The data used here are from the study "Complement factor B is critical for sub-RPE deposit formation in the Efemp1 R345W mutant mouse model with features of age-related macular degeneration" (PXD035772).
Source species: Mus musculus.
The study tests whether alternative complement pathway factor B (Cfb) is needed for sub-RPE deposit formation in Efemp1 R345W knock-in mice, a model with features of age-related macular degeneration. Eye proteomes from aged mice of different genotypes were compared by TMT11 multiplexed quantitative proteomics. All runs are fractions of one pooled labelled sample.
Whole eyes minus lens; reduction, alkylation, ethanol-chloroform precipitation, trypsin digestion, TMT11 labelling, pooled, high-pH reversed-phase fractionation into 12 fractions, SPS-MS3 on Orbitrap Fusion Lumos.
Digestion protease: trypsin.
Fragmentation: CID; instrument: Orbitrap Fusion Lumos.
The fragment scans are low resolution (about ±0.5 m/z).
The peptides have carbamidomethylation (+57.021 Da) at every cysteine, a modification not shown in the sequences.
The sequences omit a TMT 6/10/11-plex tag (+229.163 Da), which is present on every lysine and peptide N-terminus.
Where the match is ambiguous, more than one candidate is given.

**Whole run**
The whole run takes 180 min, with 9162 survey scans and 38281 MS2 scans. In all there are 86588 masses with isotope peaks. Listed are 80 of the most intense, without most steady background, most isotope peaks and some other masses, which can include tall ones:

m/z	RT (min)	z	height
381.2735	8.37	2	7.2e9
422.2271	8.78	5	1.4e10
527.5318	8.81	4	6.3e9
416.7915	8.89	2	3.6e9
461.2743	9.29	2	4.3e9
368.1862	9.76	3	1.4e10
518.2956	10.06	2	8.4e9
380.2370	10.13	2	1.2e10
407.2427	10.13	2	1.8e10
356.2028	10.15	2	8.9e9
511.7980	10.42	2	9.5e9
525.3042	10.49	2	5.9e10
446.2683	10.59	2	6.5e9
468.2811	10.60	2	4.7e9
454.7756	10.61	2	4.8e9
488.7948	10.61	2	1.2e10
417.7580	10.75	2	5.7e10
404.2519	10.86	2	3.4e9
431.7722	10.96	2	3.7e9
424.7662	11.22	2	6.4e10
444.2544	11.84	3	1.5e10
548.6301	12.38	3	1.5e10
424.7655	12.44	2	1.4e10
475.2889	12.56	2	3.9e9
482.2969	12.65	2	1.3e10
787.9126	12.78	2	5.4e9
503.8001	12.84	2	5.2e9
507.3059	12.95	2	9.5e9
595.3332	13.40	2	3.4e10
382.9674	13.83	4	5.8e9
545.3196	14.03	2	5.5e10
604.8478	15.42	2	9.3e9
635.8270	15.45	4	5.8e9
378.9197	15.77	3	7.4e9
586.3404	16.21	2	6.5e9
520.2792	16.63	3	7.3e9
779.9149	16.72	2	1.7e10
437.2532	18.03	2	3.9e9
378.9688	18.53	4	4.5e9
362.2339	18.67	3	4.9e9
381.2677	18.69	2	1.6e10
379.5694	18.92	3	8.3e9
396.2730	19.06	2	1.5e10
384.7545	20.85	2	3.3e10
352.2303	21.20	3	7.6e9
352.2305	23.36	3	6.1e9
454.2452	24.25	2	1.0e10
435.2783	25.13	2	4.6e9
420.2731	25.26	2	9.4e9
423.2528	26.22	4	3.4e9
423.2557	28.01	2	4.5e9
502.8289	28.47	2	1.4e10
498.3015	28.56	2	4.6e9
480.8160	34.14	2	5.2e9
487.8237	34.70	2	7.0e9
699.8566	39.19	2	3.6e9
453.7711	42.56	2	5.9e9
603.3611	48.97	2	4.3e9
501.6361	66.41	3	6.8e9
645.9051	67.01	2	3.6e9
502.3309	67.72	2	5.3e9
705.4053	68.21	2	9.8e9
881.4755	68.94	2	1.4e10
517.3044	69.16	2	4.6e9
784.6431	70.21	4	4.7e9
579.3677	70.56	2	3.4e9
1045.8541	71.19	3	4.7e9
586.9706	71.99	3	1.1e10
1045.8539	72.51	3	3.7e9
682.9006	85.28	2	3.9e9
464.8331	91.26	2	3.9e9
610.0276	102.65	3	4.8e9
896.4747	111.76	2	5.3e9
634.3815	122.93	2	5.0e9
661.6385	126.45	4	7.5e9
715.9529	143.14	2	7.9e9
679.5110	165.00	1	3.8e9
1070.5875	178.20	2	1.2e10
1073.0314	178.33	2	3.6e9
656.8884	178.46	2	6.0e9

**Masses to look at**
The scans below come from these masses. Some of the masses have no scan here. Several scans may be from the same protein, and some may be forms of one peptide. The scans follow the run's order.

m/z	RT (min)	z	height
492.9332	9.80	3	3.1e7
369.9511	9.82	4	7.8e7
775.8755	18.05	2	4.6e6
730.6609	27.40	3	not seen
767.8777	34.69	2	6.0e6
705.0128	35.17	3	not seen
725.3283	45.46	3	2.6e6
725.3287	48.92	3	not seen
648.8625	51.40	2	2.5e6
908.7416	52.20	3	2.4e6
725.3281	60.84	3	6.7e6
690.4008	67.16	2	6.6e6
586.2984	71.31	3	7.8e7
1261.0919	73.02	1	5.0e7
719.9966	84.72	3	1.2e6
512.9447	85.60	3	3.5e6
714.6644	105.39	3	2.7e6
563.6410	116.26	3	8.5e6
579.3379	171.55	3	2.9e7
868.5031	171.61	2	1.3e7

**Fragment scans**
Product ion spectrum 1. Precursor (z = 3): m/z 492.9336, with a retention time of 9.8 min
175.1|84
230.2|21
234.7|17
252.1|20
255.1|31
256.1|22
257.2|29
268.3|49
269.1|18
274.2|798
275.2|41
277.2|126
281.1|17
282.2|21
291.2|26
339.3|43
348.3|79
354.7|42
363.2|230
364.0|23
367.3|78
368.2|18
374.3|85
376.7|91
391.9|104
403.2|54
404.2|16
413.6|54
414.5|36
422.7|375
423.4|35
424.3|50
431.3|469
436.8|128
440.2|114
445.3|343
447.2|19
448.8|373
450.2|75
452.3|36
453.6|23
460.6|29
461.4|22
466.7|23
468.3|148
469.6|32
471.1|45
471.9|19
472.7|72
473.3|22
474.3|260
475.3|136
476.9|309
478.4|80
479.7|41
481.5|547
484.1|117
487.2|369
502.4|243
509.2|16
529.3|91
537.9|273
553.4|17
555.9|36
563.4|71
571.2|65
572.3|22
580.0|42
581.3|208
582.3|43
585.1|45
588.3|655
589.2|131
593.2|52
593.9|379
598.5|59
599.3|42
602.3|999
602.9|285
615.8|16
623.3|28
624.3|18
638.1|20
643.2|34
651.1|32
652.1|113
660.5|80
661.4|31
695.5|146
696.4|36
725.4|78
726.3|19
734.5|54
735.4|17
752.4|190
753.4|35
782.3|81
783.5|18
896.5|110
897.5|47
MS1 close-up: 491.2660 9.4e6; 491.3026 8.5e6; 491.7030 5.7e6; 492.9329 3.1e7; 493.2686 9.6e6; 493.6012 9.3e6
Top candidate: HTINGHNAEVR, high
Annotated peaks: 175.1 y1 | 274.2 y2 | 403.2 y3 | 474.3 y4 | 588.3 y5 | 725.4 y6 | 363.2 y6^2+ | 782.3 y7 | 391.9 y7^2+ | 896.5 y8 | 448.8 y8^2+ | 555.9 y10^2+ | 367.3 b1 | 468.3 b2 | 581.3 b3 | 695.5 b4 | 752.4 b5 | 376.7 b5^2+ | 445.3 b6^2+ | 502.4 b7^2+ | 537.9 b8^2+ | 602.3 b9^2+ | 652.1 b10^2+ | 257.2 y2-17 | 563.4 b3-18 | 487.2 prec-18^3+ | 368.2 b1 M+1 | 404.2 y3 M+1 | 582.3 b3 M+1 | 589.2 y5 M+1 | 696.4 b4 M+1 | 726.3 y6 M+1 | 753.4 b5 M+1 | 783.5 y7 M+1 | 897.5 y8 M+1

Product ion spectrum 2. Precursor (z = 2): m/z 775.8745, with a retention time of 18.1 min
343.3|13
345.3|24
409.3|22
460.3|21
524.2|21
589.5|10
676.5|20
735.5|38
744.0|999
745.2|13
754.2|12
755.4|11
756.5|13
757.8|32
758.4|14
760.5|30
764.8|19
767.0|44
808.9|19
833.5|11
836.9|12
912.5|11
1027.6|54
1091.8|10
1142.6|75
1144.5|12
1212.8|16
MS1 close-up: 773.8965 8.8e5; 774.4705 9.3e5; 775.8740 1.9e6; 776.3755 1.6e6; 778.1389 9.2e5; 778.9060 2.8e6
Top candidate: IQANQQDDSM(ox)R, fairly high
Annotated peaks: 409.3 y3 | 524.2 y4 | 343.3 b1 | 912.5 b6 | 1027.6 b7 | 1142.6 b8 | 767.0 prec-18^2+

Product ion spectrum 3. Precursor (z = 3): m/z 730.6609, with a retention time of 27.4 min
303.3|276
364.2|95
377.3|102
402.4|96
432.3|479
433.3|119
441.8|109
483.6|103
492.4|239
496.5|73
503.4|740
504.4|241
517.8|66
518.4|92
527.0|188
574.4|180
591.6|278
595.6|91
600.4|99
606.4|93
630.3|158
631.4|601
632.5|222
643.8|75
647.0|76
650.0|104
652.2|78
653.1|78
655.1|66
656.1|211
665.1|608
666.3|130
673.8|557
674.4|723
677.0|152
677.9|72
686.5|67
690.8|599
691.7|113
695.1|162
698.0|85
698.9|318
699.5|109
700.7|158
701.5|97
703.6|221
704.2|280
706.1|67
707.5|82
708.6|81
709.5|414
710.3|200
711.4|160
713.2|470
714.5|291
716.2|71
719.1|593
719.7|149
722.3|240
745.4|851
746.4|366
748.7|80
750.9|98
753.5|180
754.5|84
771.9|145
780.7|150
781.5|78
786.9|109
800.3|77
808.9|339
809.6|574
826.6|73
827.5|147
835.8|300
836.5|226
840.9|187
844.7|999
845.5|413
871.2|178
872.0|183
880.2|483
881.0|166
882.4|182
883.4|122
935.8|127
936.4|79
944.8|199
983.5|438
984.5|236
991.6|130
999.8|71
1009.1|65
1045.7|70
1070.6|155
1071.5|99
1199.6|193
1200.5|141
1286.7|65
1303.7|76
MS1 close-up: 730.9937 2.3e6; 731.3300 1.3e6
Top candidate: M(diox)AGTMETSEM(ox)VNGAAEQR, low / MAGTM(diox)ETSEM(ox)VNGAAEQR, very low
The fragments leave the site open.
Annotated peaks, assuming the first: 303.3 y2 | 432.3 y3 | 503.4 y4 | 574.4 y5 | 631.4 y6 | 745.4 y7 | 991.6 y9 | 496.5 y9^2+ | 655.1 y12^2+ | 719.7 y13^2+ | 753.5 b5 | 882.4 b6 | 983.5 b7 | 1070.6 b8 | 1199.6 b9 | 600.4 b9^2+ | 673.8 b10^2+ | 780.7 b12^2+ | 808.9 b13^2+ | 844.7 b14^2+ | 880.2 b15^2+ | 944.8 b16^2+ | 827.5 y8-17 | 665.1 b10-18^2+ | 714.5 b11-18^2+ | 433.3 y3 M+1 | 504.4 y4 M+1 | 632.5 y6 M+1 | 746.4 y7 M+1 | 754.5 b5 M+1 | 883.4 b6 M+1 | 984.5 b7 M+1 | 1071.5 b8 M+1 | 1200.5 b9 M+1

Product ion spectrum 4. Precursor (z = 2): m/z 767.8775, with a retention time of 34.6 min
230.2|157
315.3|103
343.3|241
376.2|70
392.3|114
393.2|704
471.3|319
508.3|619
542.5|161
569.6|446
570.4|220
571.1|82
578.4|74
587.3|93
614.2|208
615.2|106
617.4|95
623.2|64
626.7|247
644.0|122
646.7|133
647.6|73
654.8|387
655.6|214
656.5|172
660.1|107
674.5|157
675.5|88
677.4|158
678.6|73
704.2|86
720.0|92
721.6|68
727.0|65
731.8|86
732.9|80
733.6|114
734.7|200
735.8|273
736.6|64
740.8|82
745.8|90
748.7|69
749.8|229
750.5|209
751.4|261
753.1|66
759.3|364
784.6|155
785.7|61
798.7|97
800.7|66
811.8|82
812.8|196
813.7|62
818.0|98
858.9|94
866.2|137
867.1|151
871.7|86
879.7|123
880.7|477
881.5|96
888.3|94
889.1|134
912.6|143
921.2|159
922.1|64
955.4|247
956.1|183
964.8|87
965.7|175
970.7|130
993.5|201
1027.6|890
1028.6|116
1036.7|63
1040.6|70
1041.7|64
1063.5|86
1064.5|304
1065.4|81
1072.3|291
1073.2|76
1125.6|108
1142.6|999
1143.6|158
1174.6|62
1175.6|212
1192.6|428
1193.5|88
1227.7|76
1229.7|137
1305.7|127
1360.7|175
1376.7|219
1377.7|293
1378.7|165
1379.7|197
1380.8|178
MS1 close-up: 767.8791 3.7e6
Against scan 2, this peptide measures about 15.99 Da lighter. The peaks in common include that scan's b1, b6, b7 and b8. Shifted by that mass: that scan's y3 to 393.2, y4 to 508.3.
Top candidate: IQANQQDDSMR, high
Annotated peaks: 393.2 y3 | 508.3 y4 | 623.2 y5 | 751.4 y6 | 993.5 y8 | 1064.5 y9 | 1192.6 y10 | 343.3 b1 | 471.3 b2 | 542.5 b3 | 656.5 b4 | 784.6 b5 | 912.6 b6 | 1027.6 b7 | 1142.6 b8 | 1229.7 b9 | 1360.7 b10 | 1174.6 y10-18 | 1175.6 y10-17 | 1125.6 b8-17 | 315.3 a1 | 759.3 prec-18^2+ | 785.7 b5 M+1 | 1028.6 b7 M+1 | 1065.4 y9 M+1 | 1143.6 b8 M+1 | 1193.5 y10 M+1

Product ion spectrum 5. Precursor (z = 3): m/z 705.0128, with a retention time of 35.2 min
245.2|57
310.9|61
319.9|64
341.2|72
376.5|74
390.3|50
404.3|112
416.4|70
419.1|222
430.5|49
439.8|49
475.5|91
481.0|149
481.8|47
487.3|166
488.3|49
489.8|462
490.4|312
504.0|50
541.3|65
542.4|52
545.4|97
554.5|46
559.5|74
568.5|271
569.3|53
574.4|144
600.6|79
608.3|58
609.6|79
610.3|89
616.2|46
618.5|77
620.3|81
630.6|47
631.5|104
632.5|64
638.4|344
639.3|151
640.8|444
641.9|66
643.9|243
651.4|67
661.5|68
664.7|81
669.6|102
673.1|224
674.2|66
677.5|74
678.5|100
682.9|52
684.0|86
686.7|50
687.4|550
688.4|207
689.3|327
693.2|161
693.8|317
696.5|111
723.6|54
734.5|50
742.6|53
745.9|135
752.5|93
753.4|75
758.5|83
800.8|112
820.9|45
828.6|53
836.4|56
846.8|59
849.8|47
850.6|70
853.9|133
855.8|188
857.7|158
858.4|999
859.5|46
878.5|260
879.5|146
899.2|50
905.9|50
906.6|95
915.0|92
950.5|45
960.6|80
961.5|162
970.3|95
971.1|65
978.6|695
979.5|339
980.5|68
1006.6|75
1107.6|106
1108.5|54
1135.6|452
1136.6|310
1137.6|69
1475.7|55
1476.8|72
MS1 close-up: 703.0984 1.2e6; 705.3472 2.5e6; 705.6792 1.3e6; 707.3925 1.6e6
Top candidate: SVASGGW(kyn)QEPENPHTQR, fairly high
Annotated peaks: 404.3 y3 | 541.3 y4 | 638.4 y5 | 752.5 y6 | 978.6 y8 | 489.8 y8^2+ | 1107.6 y9 | 554.5 y9^2+ | 618.5 y10^2+ | 416.4 b2 | 487.3 b3 | 574.4 b4 | 631.5 b5 | 878.5 b7 | 1006.6 b8 | 1135.6 b9 | 568.5 b9^2+ | 1475.7 b12 | 855.8 b14^2+ | 905.9 b15^2+ | 970.3 b16^2+ | 620.3 y5-18 | 481.0 y8-18^2+ | 545.4 y9-18^2+ | 488.3 b3 M+1 | 639.3 y5 M+1 | 879.5 b7 M+1 | 979.5 y8 M+1 | 1108.5 y9 M+1 | 1136.6 b9 M+1

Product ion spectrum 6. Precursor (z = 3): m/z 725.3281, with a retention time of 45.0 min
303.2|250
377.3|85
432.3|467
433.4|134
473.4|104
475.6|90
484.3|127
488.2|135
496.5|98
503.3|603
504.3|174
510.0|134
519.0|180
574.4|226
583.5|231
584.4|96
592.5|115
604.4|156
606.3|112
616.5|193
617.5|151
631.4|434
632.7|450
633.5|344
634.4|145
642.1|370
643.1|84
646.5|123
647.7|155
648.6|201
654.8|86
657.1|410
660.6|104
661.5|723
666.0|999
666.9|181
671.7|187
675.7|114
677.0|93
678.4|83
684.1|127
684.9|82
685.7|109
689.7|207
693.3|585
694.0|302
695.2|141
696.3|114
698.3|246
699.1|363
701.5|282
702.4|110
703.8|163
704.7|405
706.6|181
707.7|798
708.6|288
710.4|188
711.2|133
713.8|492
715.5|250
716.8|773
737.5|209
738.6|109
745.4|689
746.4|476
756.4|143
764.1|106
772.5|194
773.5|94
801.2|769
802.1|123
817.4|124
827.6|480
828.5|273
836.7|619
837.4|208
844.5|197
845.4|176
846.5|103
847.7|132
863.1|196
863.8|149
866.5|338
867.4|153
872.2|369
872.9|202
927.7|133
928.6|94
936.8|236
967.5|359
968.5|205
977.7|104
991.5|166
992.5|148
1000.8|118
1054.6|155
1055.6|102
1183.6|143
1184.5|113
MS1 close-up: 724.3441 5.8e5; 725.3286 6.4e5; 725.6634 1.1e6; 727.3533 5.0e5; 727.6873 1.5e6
Top candidate: M(ox)AGTMETSEM(ox)VNGAAEQR, fairly high / MAGTM(ox)ETSEM(ox)VNGAAEQR, very low
The fragments leave the site open.
Annotated peaks, assuming the first: 303.2 y2 | 432.3 y3 | 503.3 y4 | 574.4 y5 | 631.4 y6 | 745.4 y7 | 844.5 y8 | 991.5 y9 | 496.5 y9^2+ | 604.4 y11^2+ | 654.8 y12^2+ | 377.3 b1 | 606.3 b4 | 737.5 b5 | 866.5 b6 | 967.5 b7 | 1054.6 b8 | 1183.6 b9 | 592.5 b9^2+ | 666.0 b10^2+ | 715.5 b11^2+ | 772.5 b12^2+ | 801.2 b13^2+ | 836.7 b14^2+ | 872.2 b15^2+ | 657.1 b10-18^2+ | 827.6 b14-18^2+ | 433.4 y3 M+1 | 504.3 y4 M+1 | 738.6 b5 M+1 | 867.4 b6 M+1 | 968.5 b7 M+1 | 1055.6 b8 M+1 | 1184.5 b9 M+1

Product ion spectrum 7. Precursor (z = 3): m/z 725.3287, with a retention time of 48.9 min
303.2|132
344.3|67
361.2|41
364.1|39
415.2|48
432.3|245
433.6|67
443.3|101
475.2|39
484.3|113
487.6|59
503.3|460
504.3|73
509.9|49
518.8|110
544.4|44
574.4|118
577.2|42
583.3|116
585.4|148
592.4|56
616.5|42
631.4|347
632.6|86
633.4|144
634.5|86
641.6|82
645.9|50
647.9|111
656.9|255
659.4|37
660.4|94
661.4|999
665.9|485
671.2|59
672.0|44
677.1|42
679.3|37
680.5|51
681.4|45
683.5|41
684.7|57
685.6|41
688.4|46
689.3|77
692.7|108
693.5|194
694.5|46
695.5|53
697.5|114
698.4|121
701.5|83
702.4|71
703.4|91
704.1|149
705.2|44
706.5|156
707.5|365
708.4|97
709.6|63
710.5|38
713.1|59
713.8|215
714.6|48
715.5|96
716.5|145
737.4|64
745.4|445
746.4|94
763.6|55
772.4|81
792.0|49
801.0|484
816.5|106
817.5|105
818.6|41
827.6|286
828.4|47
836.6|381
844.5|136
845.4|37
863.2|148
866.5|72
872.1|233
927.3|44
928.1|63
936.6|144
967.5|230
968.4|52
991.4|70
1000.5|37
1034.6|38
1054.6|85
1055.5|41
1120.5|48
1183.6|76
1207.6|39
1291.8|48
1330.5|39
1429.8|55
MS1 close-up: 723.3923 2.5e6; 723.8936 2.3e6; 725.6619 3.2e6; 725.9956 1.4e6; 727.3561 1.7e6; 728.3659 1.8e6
Same precursor as scan 6, but 4 min later. A modification may sit on another residue here, which would move the fragments between the two sites. Shared peaks include scan 6's b13^2+, b14^2+, y2, y4, y5, y6, y7 and y8.
Top candidate: MAGTM(ox)ETSEM(ox)VNGAAEQR, low / M(ox)AGTMETSEM(ox)VNGAAEQR, low
The fragments leave the site open.
Annotated peaks, assuming the first: 303.2 y2 | 503.3 y4 | 574.4 y5 | 631.4 y6 | 745.4 y7 | 844.5 y8 | 1120.5 y10 | 1207.6 y11 | 361.2 b1 | 737.4 b5 | 866.5 b6 | 967.5 b7 | 484.3 b7^2+ | 1054.6 b8 | 1183.6 b9 | 592.4 b9^2+ | 665.9 b10^2+ | 1429.8 b11 | 715.5 b11^2+ | 772.4 b12^2+ | 801.0 b13^2+ | 836.6 b14^2+ | 936.6 b16^2+ | 1000.5 b17^2+ | 583.3 b9-18^2+ | 656.9 b10-18^2+ | 706.5 b11-18^2+ | 827.6 b14-18^2+ | 432.3 y3 or b2 | 872.1 y16^2+ or b15^2+ | 504.3 y4 M+1 | 632.6 y6 M+1 | 746.4 y7 M+1 | 845.4 y8 M+1 | 968.4 b7 M+1 | 1055.5 b8 M+1

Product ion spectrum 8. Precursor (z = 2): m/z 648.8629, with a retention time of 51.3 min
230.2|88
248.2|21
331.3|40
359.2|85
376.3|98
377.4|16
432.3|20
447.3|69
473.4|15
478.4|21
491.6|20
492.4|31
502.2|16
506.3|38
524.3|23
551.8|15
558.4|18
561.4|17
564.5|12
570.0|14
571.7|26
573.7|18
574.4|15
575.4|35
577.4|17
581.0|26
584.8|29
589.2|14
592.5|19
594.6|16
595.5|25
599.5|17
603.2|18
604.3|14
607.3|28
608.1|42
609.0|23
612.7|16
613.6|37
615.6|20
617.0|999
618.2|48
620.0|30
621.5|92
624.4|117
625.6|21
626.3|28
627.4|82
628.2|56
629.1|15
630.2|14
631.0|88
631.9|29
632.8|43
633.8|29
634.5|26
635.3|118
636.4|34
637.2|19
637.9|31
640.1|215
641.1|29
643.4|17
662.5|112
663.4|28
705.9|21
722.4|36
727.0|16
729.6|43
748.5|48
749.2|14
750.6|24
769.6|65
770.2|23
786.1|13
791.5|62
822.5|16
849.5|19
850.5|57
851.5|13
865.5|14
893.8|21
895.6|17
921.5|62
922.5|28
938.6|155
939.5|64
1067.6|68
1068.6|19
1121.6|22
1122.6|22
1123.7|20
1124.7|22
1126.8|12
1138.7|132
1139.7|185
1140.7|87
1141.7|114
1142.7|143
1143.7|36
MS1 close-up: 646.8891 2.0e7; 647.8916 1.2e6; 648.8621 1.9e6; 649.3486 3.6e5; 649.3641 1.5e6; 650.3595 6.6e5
Top candidate: EFESQAK, high
Annotated peaks: 376.3 y1 | 447.3 y2 | 575.4 y3 | 662.5 y4 | 791.5 y5 | 938.6 y6 | 359.2 b1 | 506.3 b2 | 635.3 b3 | 722.4 b4 | 850.5 b5 | 331.3 a1 | 478.4 a2 | 607.3 a3 | 640.1 prec-18^2+ | 377.4 y1 M+1 | 636.4 b3 M+1 | 663.4 y4 M+1 | 851.5 b5 M+1 | 939.5 y6 M+1

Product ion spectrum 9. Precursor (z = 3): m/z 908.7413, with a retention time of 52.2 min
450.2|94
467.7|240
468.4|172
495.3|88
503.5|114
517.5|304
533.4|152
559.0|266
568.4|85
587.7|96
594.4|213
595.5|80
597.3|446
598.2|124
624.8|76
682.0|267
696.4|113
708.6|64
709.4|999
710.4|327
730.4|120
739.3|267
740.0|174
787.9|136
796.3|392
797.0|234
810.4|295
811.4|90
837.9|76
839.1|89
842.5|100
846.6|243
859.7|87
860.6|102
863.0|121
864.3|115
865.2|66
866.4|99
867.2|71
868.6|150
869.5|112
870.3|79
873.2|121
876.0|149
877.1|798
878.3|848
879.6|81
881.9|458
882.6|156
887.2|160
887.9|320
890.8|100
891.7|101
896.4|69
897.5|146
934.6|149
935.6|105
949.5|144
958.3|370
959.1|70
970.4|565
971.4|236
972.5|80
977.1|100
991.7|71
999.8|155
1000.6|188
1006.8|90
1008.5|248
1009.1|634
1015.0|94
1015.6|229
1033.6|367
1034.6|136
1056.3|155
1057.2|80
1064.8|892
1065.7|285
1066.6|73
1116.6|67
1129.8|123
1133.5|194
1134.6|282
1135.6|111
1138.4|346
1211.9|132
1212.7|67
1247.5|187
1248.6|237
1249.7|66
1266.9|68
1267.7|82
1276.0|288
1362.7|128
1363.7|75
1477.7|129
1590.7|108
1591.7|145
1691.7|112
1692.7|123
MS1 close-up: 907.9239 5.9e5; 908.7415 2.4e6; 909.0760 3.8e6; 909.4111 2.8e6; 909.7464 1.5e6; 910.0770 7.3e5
Top candidate: QHVDPQVTGGNDNYCNVM(ox)M(ox)QR, high
Annotated peaks: 450.2 y3 | 597.3 y4 | 696.4 y5 | 810.4 y6 | 970.4 y7 | 1133.5 y8 | 1247.5 y9 | 1590.7 y13 | 1691.7 y14 | 846.6 y14^2+ | 896.4 y15^2+ | 1008.5 y17^2+ | 495.3 b2 | 594.4 b3 | 709.4 b4 | 934.6 b6 | 1033.6 b7 | 517.5 b7^2+ | 1134.6 b8 | 1248.6 b10 | 1477.7 b12 | 878.3 b14^2+ | 958.3 b15^2+ | 1015.0 b16^2+ | 1064.8 b17^2+ | 1138.4 b18^2+ | 1116.6 b8-18 | 682.0 b11^2+ or y10^2+ | 796.3 y13^2+ or b13^2+ | 1362.7 b11 or y10 | 595.5 b3 M+1 | 598.2 y4 M+1 | 710.4 b4 M+1 | 811.4 y6 M+1 | 935.6 b6 M+1 | 971.4 y7 M+1 | 1034.6 b7 M+1 | 1135.6 b8 M+1 | 1249.7 b10 M+1 | 1692.7 y14 M+1

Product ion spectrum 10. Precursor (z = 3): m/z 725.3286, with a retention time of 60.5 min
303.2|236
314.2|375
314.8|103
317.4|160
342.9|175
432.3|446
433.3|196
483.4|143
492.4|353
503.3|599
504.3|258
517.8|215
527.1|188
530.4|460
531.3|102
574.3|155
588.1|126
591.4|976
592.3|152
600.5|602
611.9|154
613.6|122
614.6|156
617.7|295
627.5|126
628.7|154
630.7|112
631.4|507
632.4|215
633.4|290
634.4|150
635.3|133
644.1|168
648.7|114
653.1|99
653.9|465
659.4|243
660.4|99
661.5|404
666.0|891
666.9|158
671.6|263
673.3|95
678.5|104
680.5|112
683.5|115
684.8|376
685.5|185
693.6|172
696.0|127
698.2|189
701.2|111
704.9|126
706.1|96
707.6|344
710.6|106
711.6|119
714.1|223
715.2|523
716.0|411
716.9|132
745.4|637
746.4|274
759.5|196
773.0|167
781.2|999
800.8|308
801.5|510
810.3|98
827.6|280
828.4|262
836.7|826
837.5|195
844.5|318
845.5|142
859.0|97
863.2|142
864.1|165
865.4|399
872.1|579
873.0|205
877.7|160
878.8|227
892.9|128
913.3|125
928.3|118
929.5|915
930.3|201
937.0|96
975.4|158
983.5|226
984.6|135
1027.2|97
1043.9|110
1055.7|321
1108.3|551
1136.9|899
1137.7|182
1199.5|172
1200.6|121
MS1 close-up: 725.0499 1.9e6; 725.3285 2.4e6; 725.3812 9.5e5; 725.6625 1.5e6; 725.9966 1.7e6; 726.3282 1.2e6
The same precursor as scan 6, but 15 min later. A modification may sit on another residue here, which would move the fragments between the two sites. Recurring here: that scan's b15^2+, y2, y3, y4, y5, y6, y7 and y8.
Top candidate: M(ox)AGTM(ox)ETSEMVNGAAEQR, fairly high
Annotated peaks: 303.2 y2 | 432.3 y3 | 503.3 y4 | 574.3 y5 | 631.4 y6 | 745.4 y7 | 844.5 y8 | 975.4 y9 | 711.6 y13^2+ | 864.1 y16^2+ | 983.5 b7 | 1199.5 b9 | 600.5 b9^2+ | 666.0 b10^2+ | 715.2 b11^2+ | 800.8 b13^2+ | 836.7 b14^2+ | 872.1 b15^2+ | 591.4 b9-18^2+ | 504.3 y4 M+1 | 632.4 y6 M+1 | 746.4 y7 M+1 | 845.5 y8 M+1 | 984.6 b7 M+1 | 1200.6 b9 M+1

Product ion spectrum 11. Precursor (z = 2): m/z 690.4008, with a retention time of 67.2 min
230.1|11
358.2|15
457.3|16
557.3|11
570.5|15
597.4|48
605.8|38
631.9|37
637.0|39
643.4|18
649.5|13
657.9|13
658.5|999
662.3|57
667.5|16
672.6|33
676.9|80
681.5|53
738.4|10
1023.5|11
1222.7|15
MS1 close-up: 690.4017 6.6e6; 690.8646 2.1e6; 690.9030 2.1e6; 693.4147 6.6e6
Top candidate: GAVIEM(ox)ASK, fairly high
Annotated peaks: 457.3 b3 | 570.5 b4

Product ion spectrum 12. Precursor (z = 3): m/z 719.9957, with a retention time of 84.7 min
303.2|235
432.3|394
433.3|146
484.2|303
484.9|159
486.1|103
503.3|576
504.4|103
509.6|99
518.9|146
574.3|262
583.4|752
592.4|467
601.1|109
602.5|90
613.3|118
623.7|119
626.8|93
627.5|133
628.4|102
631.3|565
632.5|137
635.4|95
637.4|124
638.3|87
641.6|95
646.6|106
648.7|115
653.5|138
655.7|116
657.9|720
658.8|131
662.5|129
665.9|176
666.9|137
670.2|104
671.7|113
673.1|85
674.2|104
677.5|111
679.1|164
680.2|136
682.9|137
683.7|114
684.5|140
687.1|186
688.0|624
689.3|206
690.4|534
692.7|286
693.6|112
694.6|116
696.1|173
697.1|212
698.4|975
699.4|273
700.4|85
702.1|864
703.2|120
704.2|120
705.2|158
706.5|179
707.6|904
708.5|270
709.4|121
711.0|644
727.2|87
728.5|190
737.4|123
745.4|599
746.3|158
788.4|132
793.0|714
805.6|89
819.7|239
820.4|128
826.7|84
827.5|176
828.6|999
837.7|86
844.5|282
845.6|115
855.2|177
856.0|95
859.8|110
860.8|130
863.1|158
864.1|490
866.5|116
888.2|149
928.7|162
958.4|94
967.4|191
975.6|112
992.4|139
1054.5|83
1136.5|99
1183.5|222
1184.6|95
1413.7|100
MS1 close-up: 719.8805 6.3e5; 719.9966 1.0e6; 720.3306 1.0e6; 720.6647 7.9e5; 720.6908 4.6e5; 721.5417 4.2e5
Compared with scan 6, the neutral mass is about 16.00 Da lighter. Shared peaks include scan 6's b9^2+, y2, y3, y4, y5, y6, y7 and y8. Shifted by that mass, divided by the ion's charge: that scan's b10^2+ to 657.9, b11^2+ to 707.6, b13^2+ to 793.0, b14^2+ to 828.6, b15^2+ to 864.1.
Top candidate: M(ox)AGTMETSEMVNGAAEQR, low / MAGTM(ox)ETSEMVNGAAEQR, low
The fragments leave the site open.
Annotated peaks, assuming the first: 303.2 y2 | 432.3 y3 | 503.3 y4 | 574.3 y5 | 631.3 y6 | 745.4 y7 | 844.5 y8 | 975.6 y9 | 737.4 b5 | 866.5 b6 | 967.4 b7 | 484.2 b7^2+ | 1054.5 b8 | 1183.5 b9 | 592.4 b9^2+ | 657.9 b10^2+ | 1413.7 b11 | 707.6 b11^2+ | 793.0 b13^2+ | 828.6 b14^2+ | 864.1 b15^2+ | 928.7 b16^2+ | 992.4 b17^2+ | 613.3 y6-18 | 583.4 b9-18^2+ | 698.4 b11-18^2+ | 433.3 y3 M+1 | 504.4 y4 M+1 | 632.5 y6 M+1 | 746.3 y7 M+1 | 845.6 y8 M+1 | 1184.6 b9 M+1

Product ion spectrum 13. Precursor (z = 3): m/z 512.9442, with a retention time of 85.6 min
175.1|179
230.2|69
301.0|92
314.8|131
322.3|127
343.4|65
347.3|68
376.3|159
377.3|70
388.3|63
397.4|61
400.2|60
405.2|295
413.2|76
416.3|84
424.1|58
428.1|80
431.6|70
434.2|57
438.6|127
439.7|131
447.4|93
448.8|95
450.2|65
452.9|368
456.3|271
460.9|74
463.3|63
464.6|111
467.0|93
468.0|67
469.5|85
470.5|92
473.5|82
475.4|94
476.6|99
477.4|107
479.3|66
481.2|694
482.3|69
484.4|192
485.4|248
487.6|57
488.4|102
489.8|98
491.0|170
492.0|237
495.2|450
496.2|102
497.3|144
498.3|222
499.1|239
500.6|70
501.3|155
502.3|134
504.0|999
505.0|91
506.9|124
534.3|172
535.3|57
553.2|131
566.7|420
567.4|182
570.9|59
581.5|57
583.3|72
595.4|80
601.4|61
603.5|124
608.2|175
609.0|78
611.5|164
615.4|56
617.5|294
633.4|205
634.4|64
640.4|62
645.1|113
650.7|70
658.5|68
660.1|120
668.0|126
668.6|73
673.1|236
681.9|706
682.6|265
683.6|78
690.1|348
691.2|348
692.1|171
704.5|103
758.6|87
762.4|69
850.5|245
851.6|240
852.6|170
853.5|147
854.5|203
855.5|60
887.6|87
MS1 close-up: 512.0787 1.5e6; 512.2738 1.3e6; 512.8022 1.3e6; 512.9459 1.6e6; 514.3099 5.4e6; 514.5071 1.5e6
Top candidate: IREFEVETER, high
Annotated peaks: 175.1 y1 | 405.2 y3 | 534.3 y4 | 633.4 y5 | 762.4 y6 | 343.4 b1 | 314.8 b3^2+ | 452.9 b5^2+ | 566.7 b7^2+ | 617.5 b8^2+ | 681.9 b9^2+ | 535.3 y4 M+1 | 634.4 y5 M+1

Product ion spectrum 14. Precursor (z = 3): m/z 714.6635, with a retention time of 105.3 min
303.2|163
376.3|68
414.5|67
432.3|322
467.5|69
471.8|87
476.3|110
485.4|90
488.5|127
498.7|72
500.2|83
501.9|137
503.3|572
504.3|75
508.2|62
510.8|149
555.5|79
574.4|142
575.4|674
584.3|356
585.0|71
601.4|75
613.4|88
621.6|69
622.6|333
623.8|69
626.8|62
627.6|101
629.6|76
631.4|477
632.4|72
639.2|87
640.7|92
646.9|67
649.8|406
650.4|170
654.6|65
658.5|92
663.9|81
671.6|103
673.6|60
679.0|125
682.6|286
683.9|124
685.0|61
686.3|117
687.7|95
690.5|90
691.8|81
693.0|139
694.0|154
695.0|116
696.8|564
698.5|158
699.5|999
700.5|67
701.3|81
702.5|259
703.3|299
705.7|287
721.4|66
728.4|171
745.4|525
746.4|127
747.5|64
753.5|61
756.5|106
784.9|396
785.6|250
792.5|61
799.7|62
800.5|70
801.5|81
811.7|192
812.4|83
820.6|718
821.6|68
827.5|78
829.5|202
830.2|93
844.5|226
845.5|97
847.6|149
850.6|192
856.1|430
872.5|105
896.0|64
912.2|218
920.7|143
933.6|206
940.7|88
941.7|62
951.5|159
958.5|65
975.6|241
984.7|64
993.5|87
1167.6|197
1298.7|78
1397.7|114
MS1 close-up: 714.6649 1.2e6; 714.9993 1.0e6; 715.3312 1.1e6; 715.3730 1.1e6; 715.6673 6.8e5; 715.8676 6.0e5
Against scan 6, the neutral mass is about 31.99 Da lighter. The peaks in common include that scan's y2, y4, y5, y6, y7 and y8. Moved by the same mass, divided by the ion's charge: scan 6's b10^2+ to 649.8, b11^2+ to 699.5, b12^2+ to 756.5, b13^2+ to 784.9, b14^2+ to 820.6.
Top candidate: MAGTMETSEMVNGAAEQR, high
Annotated peaks: 303.2 y2 | 503.3 y4 | 574.4 y5 | 631.4 y6 | 745.4 y7 | 844.5 y8 | 488.5 y9^2+ | 646.9 y12^2+ | 721.4 b5 | 850.6 b6 | 951.5 b7 | 1167.6 b9 | 584.3 b9^2+ | 1298.7 b10 | 649.8 b10^2+ | 1397.7 b11 | 699.5 b11^2+ | 756.5 b12^2+ | 784.9 b13^2+ | 820.6 b14^2+ | 920.7 b16^2+ | 984.7 b17^2+ | 613.4 y6-18 | 728.4 y7-17 | 958.5 y9-17 | 702.5 y13-18^2+ | 575.4 b9-18^2+ | 690.5 b11-18^2+ | 432.3 y3 or b2 | 856.1 y16^2+ or b15^2+ | 975.6 y9 or b17-18^2+ | 504.3 y4 M+1 | 632.4 y6 M+1 | 746.4 y7 M+1 | 845.5 y8 M+1

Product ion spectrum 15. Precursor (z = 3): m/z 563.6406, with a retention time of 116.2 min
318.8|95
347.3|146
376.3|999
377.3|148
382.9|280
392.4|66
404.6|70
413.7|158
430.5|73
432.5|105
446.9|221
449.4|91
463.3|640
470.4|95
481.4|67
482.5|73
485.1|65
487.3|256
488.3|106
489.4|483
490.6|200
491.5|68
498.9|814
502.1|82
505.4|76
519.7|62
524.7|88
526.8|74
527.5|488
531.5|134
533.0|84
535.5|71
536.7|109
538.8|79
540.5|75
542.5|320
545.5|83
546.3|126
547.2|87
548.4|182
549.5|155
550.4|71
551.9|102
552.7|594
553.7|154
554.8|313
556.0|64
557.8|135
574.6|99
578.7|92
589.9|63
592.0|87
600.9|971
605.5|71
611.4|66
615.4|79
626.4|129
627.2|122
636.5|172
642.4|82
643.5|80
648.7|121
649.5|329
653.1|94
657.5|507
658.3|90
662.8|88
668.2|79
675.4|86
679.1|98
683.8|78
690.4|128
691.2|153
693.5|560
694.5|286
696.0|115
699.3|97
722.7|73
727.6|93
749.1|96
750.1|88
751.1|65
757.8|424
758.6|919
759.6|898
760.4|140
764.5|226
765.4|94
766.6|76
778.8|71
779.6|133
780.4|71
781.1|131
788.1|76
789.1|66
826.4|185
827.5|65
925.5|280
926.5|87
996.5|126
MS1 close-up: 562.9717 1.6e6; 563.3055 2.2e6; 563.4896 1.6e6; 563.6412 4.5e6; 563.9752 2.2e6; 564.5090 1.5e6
Top candidate: FSM(ox)GSAVAGM(ox)LK, high
Annotated peaks: 376.3 y1 | 489.4 y2 | 636.5 y3 | 693.5 y4 | 764.5 y5 | 432.5 y6^2+ | 611.4 b3 | 826.4 b6 | 413.7 b6^2+ | 925.5 b7 | 463.3 b7^2+ | 996.5 b8 | 498.9 b8^2+ | 527.5 b9^2+ | 600.9 b10^2+ | 657.5 b11^2+ | 694.5 y4 M+1 | 765.4 y5 M+1 | 827.5 b6 M+1 | 926.5 b7 M+1

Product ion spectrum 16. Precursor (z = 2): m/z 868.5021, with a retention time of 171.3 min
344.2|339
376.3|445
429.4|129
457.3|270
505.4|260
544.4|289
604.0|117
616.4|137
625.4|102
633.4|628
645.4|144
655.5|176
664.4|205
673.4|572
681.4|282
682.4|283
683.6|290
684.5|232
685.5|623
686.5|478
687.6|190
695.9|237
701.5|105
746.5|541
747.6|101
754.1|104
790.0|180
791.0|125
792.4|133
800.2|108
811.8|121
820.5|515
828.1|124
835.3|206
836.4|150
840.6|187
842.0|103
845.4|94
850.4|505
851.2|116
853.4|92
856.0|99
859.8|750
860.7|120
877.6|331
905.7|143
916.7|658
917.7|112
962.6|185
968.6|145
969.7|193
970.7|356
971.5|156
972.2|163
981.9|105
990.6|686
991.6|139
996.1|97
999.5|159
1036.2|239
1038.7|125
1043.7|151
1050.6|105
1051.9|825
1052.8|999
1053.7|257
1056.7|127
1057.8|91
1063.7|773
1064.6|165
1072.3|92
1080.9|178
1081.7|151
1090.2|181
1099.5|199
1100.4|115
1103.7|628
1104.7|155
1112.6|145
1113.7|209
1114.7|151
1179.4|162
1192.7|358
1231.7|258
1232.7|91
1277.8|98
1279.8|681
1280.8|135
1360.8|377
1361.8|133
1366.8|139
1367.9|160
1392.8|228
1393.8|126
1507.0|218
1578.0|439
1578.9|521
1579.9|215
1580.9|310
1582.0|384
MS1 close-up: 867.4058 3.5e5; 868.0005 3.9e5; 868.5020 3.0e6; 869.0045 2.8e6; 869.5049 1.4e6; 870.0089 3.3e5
Top candidate: NLSEFGLIQEK, high
Annotated peaks: 376.3 y1 | 505.4 y2 | 633.4 y3 | 746.5 y4 | 916.7 y6 | 1063.7 y7 | 1192.7 y8 | 1279.8 y9 | 1392.8 y10 | 344.2 b1 | 457.3 b2 | 544.4 b3 | 673.4 b4 | 820.5 b5 | 877.6 b6 | 990.6 b7 | 1103.7 b8 | 1231.7 b9 | 1360.8 b10 | 616.4 y3-17 | 655.5 b4-18 | 429.4 a2 | 645.4 a4 | 859.8 prec-18^2+ | 747.6 y4 M+1 | 917.7 y6 M+1 | 991.6 b7 M+1 | 1064.6 y7 M+1 | 1104.7 b8 M+1 | 1232.7 b9 M+1 | 1280.8 y9 M+1 | 1361.8 b10 M+1 | 1393.8 y10 M+1

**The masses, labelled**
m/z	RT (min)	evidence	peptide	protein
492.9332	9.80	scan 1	HTINGHNAEVR	Hnrnpa2b1
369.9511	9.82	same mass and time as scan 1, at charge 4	HTINGHNAEVR	Hnrnpa2b1
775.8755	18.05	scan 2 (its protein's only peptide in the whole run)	IQANQQDDSM(ox)R	Lsr (rests on one peptide)
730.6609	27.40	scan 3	M(diox)AGTMETSEM(ox)VNGAAEQR (site uncertain)	Sptbn1
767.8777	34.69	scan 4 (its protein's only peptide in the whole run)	IQANQQDDSMR	Lsr (rests on one peptide)
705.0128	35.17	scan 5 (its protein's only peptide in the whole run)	SVASGGW(kyn)QEPENPHTQR	Dctn4 (rests on one peptide)
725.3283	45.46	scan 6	M(ox)AGTMETSEM(ox)VNGAAEQR (site uncertain)	Sptbn1
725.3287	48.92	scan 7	MAGTM(ox)ETSEM(ox)VNGAAEQR (site uncertain)	Sptbn1
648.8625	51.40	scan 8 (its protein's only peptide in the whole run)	EFESQAK	Hnrnpll (rests on one peptide)
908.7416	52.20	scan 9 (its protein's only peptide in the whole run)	QHVDPQVTGGNDNYCNVM(ox)M(ox)QR	Rnase4 (rests on one peptide)
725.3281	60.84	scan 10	M(ox)AGTM(ox)ETSEMVNGAAEQR	Sptbn1
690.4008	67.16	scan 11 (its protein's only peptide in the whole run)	GAVIEM(ox)ASK	Arhgap12 (rests on one peptide)
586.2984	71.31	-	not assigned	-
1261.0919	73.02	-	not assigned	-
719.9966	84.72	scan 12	M(ox)AGTMETSEMVNGAAEQR (site uncertain)	Sptbn1
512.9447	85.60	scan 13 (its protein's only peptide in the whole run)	IREFEVETER	Mcc (rests on one peptide)
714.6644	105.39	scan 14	MAGTMETSEMVNGAAEQR	Sptbn1
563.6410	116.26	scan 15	FSM(ox)GSAVAGM(ox)LK	Acad9
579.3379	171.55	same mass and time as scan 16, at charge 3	NLSEFGLIQEK	Acad9
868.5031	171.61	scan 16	NLSEFGLIQEK	Acad9

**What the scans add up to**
- Scans 15 and 16: 2 peptides of Complex I assembly factor ACAD9, mitochondrial (Acad9, Q8JZN5). These scans cover residues 309-320 and 339-349 of its 625 residues.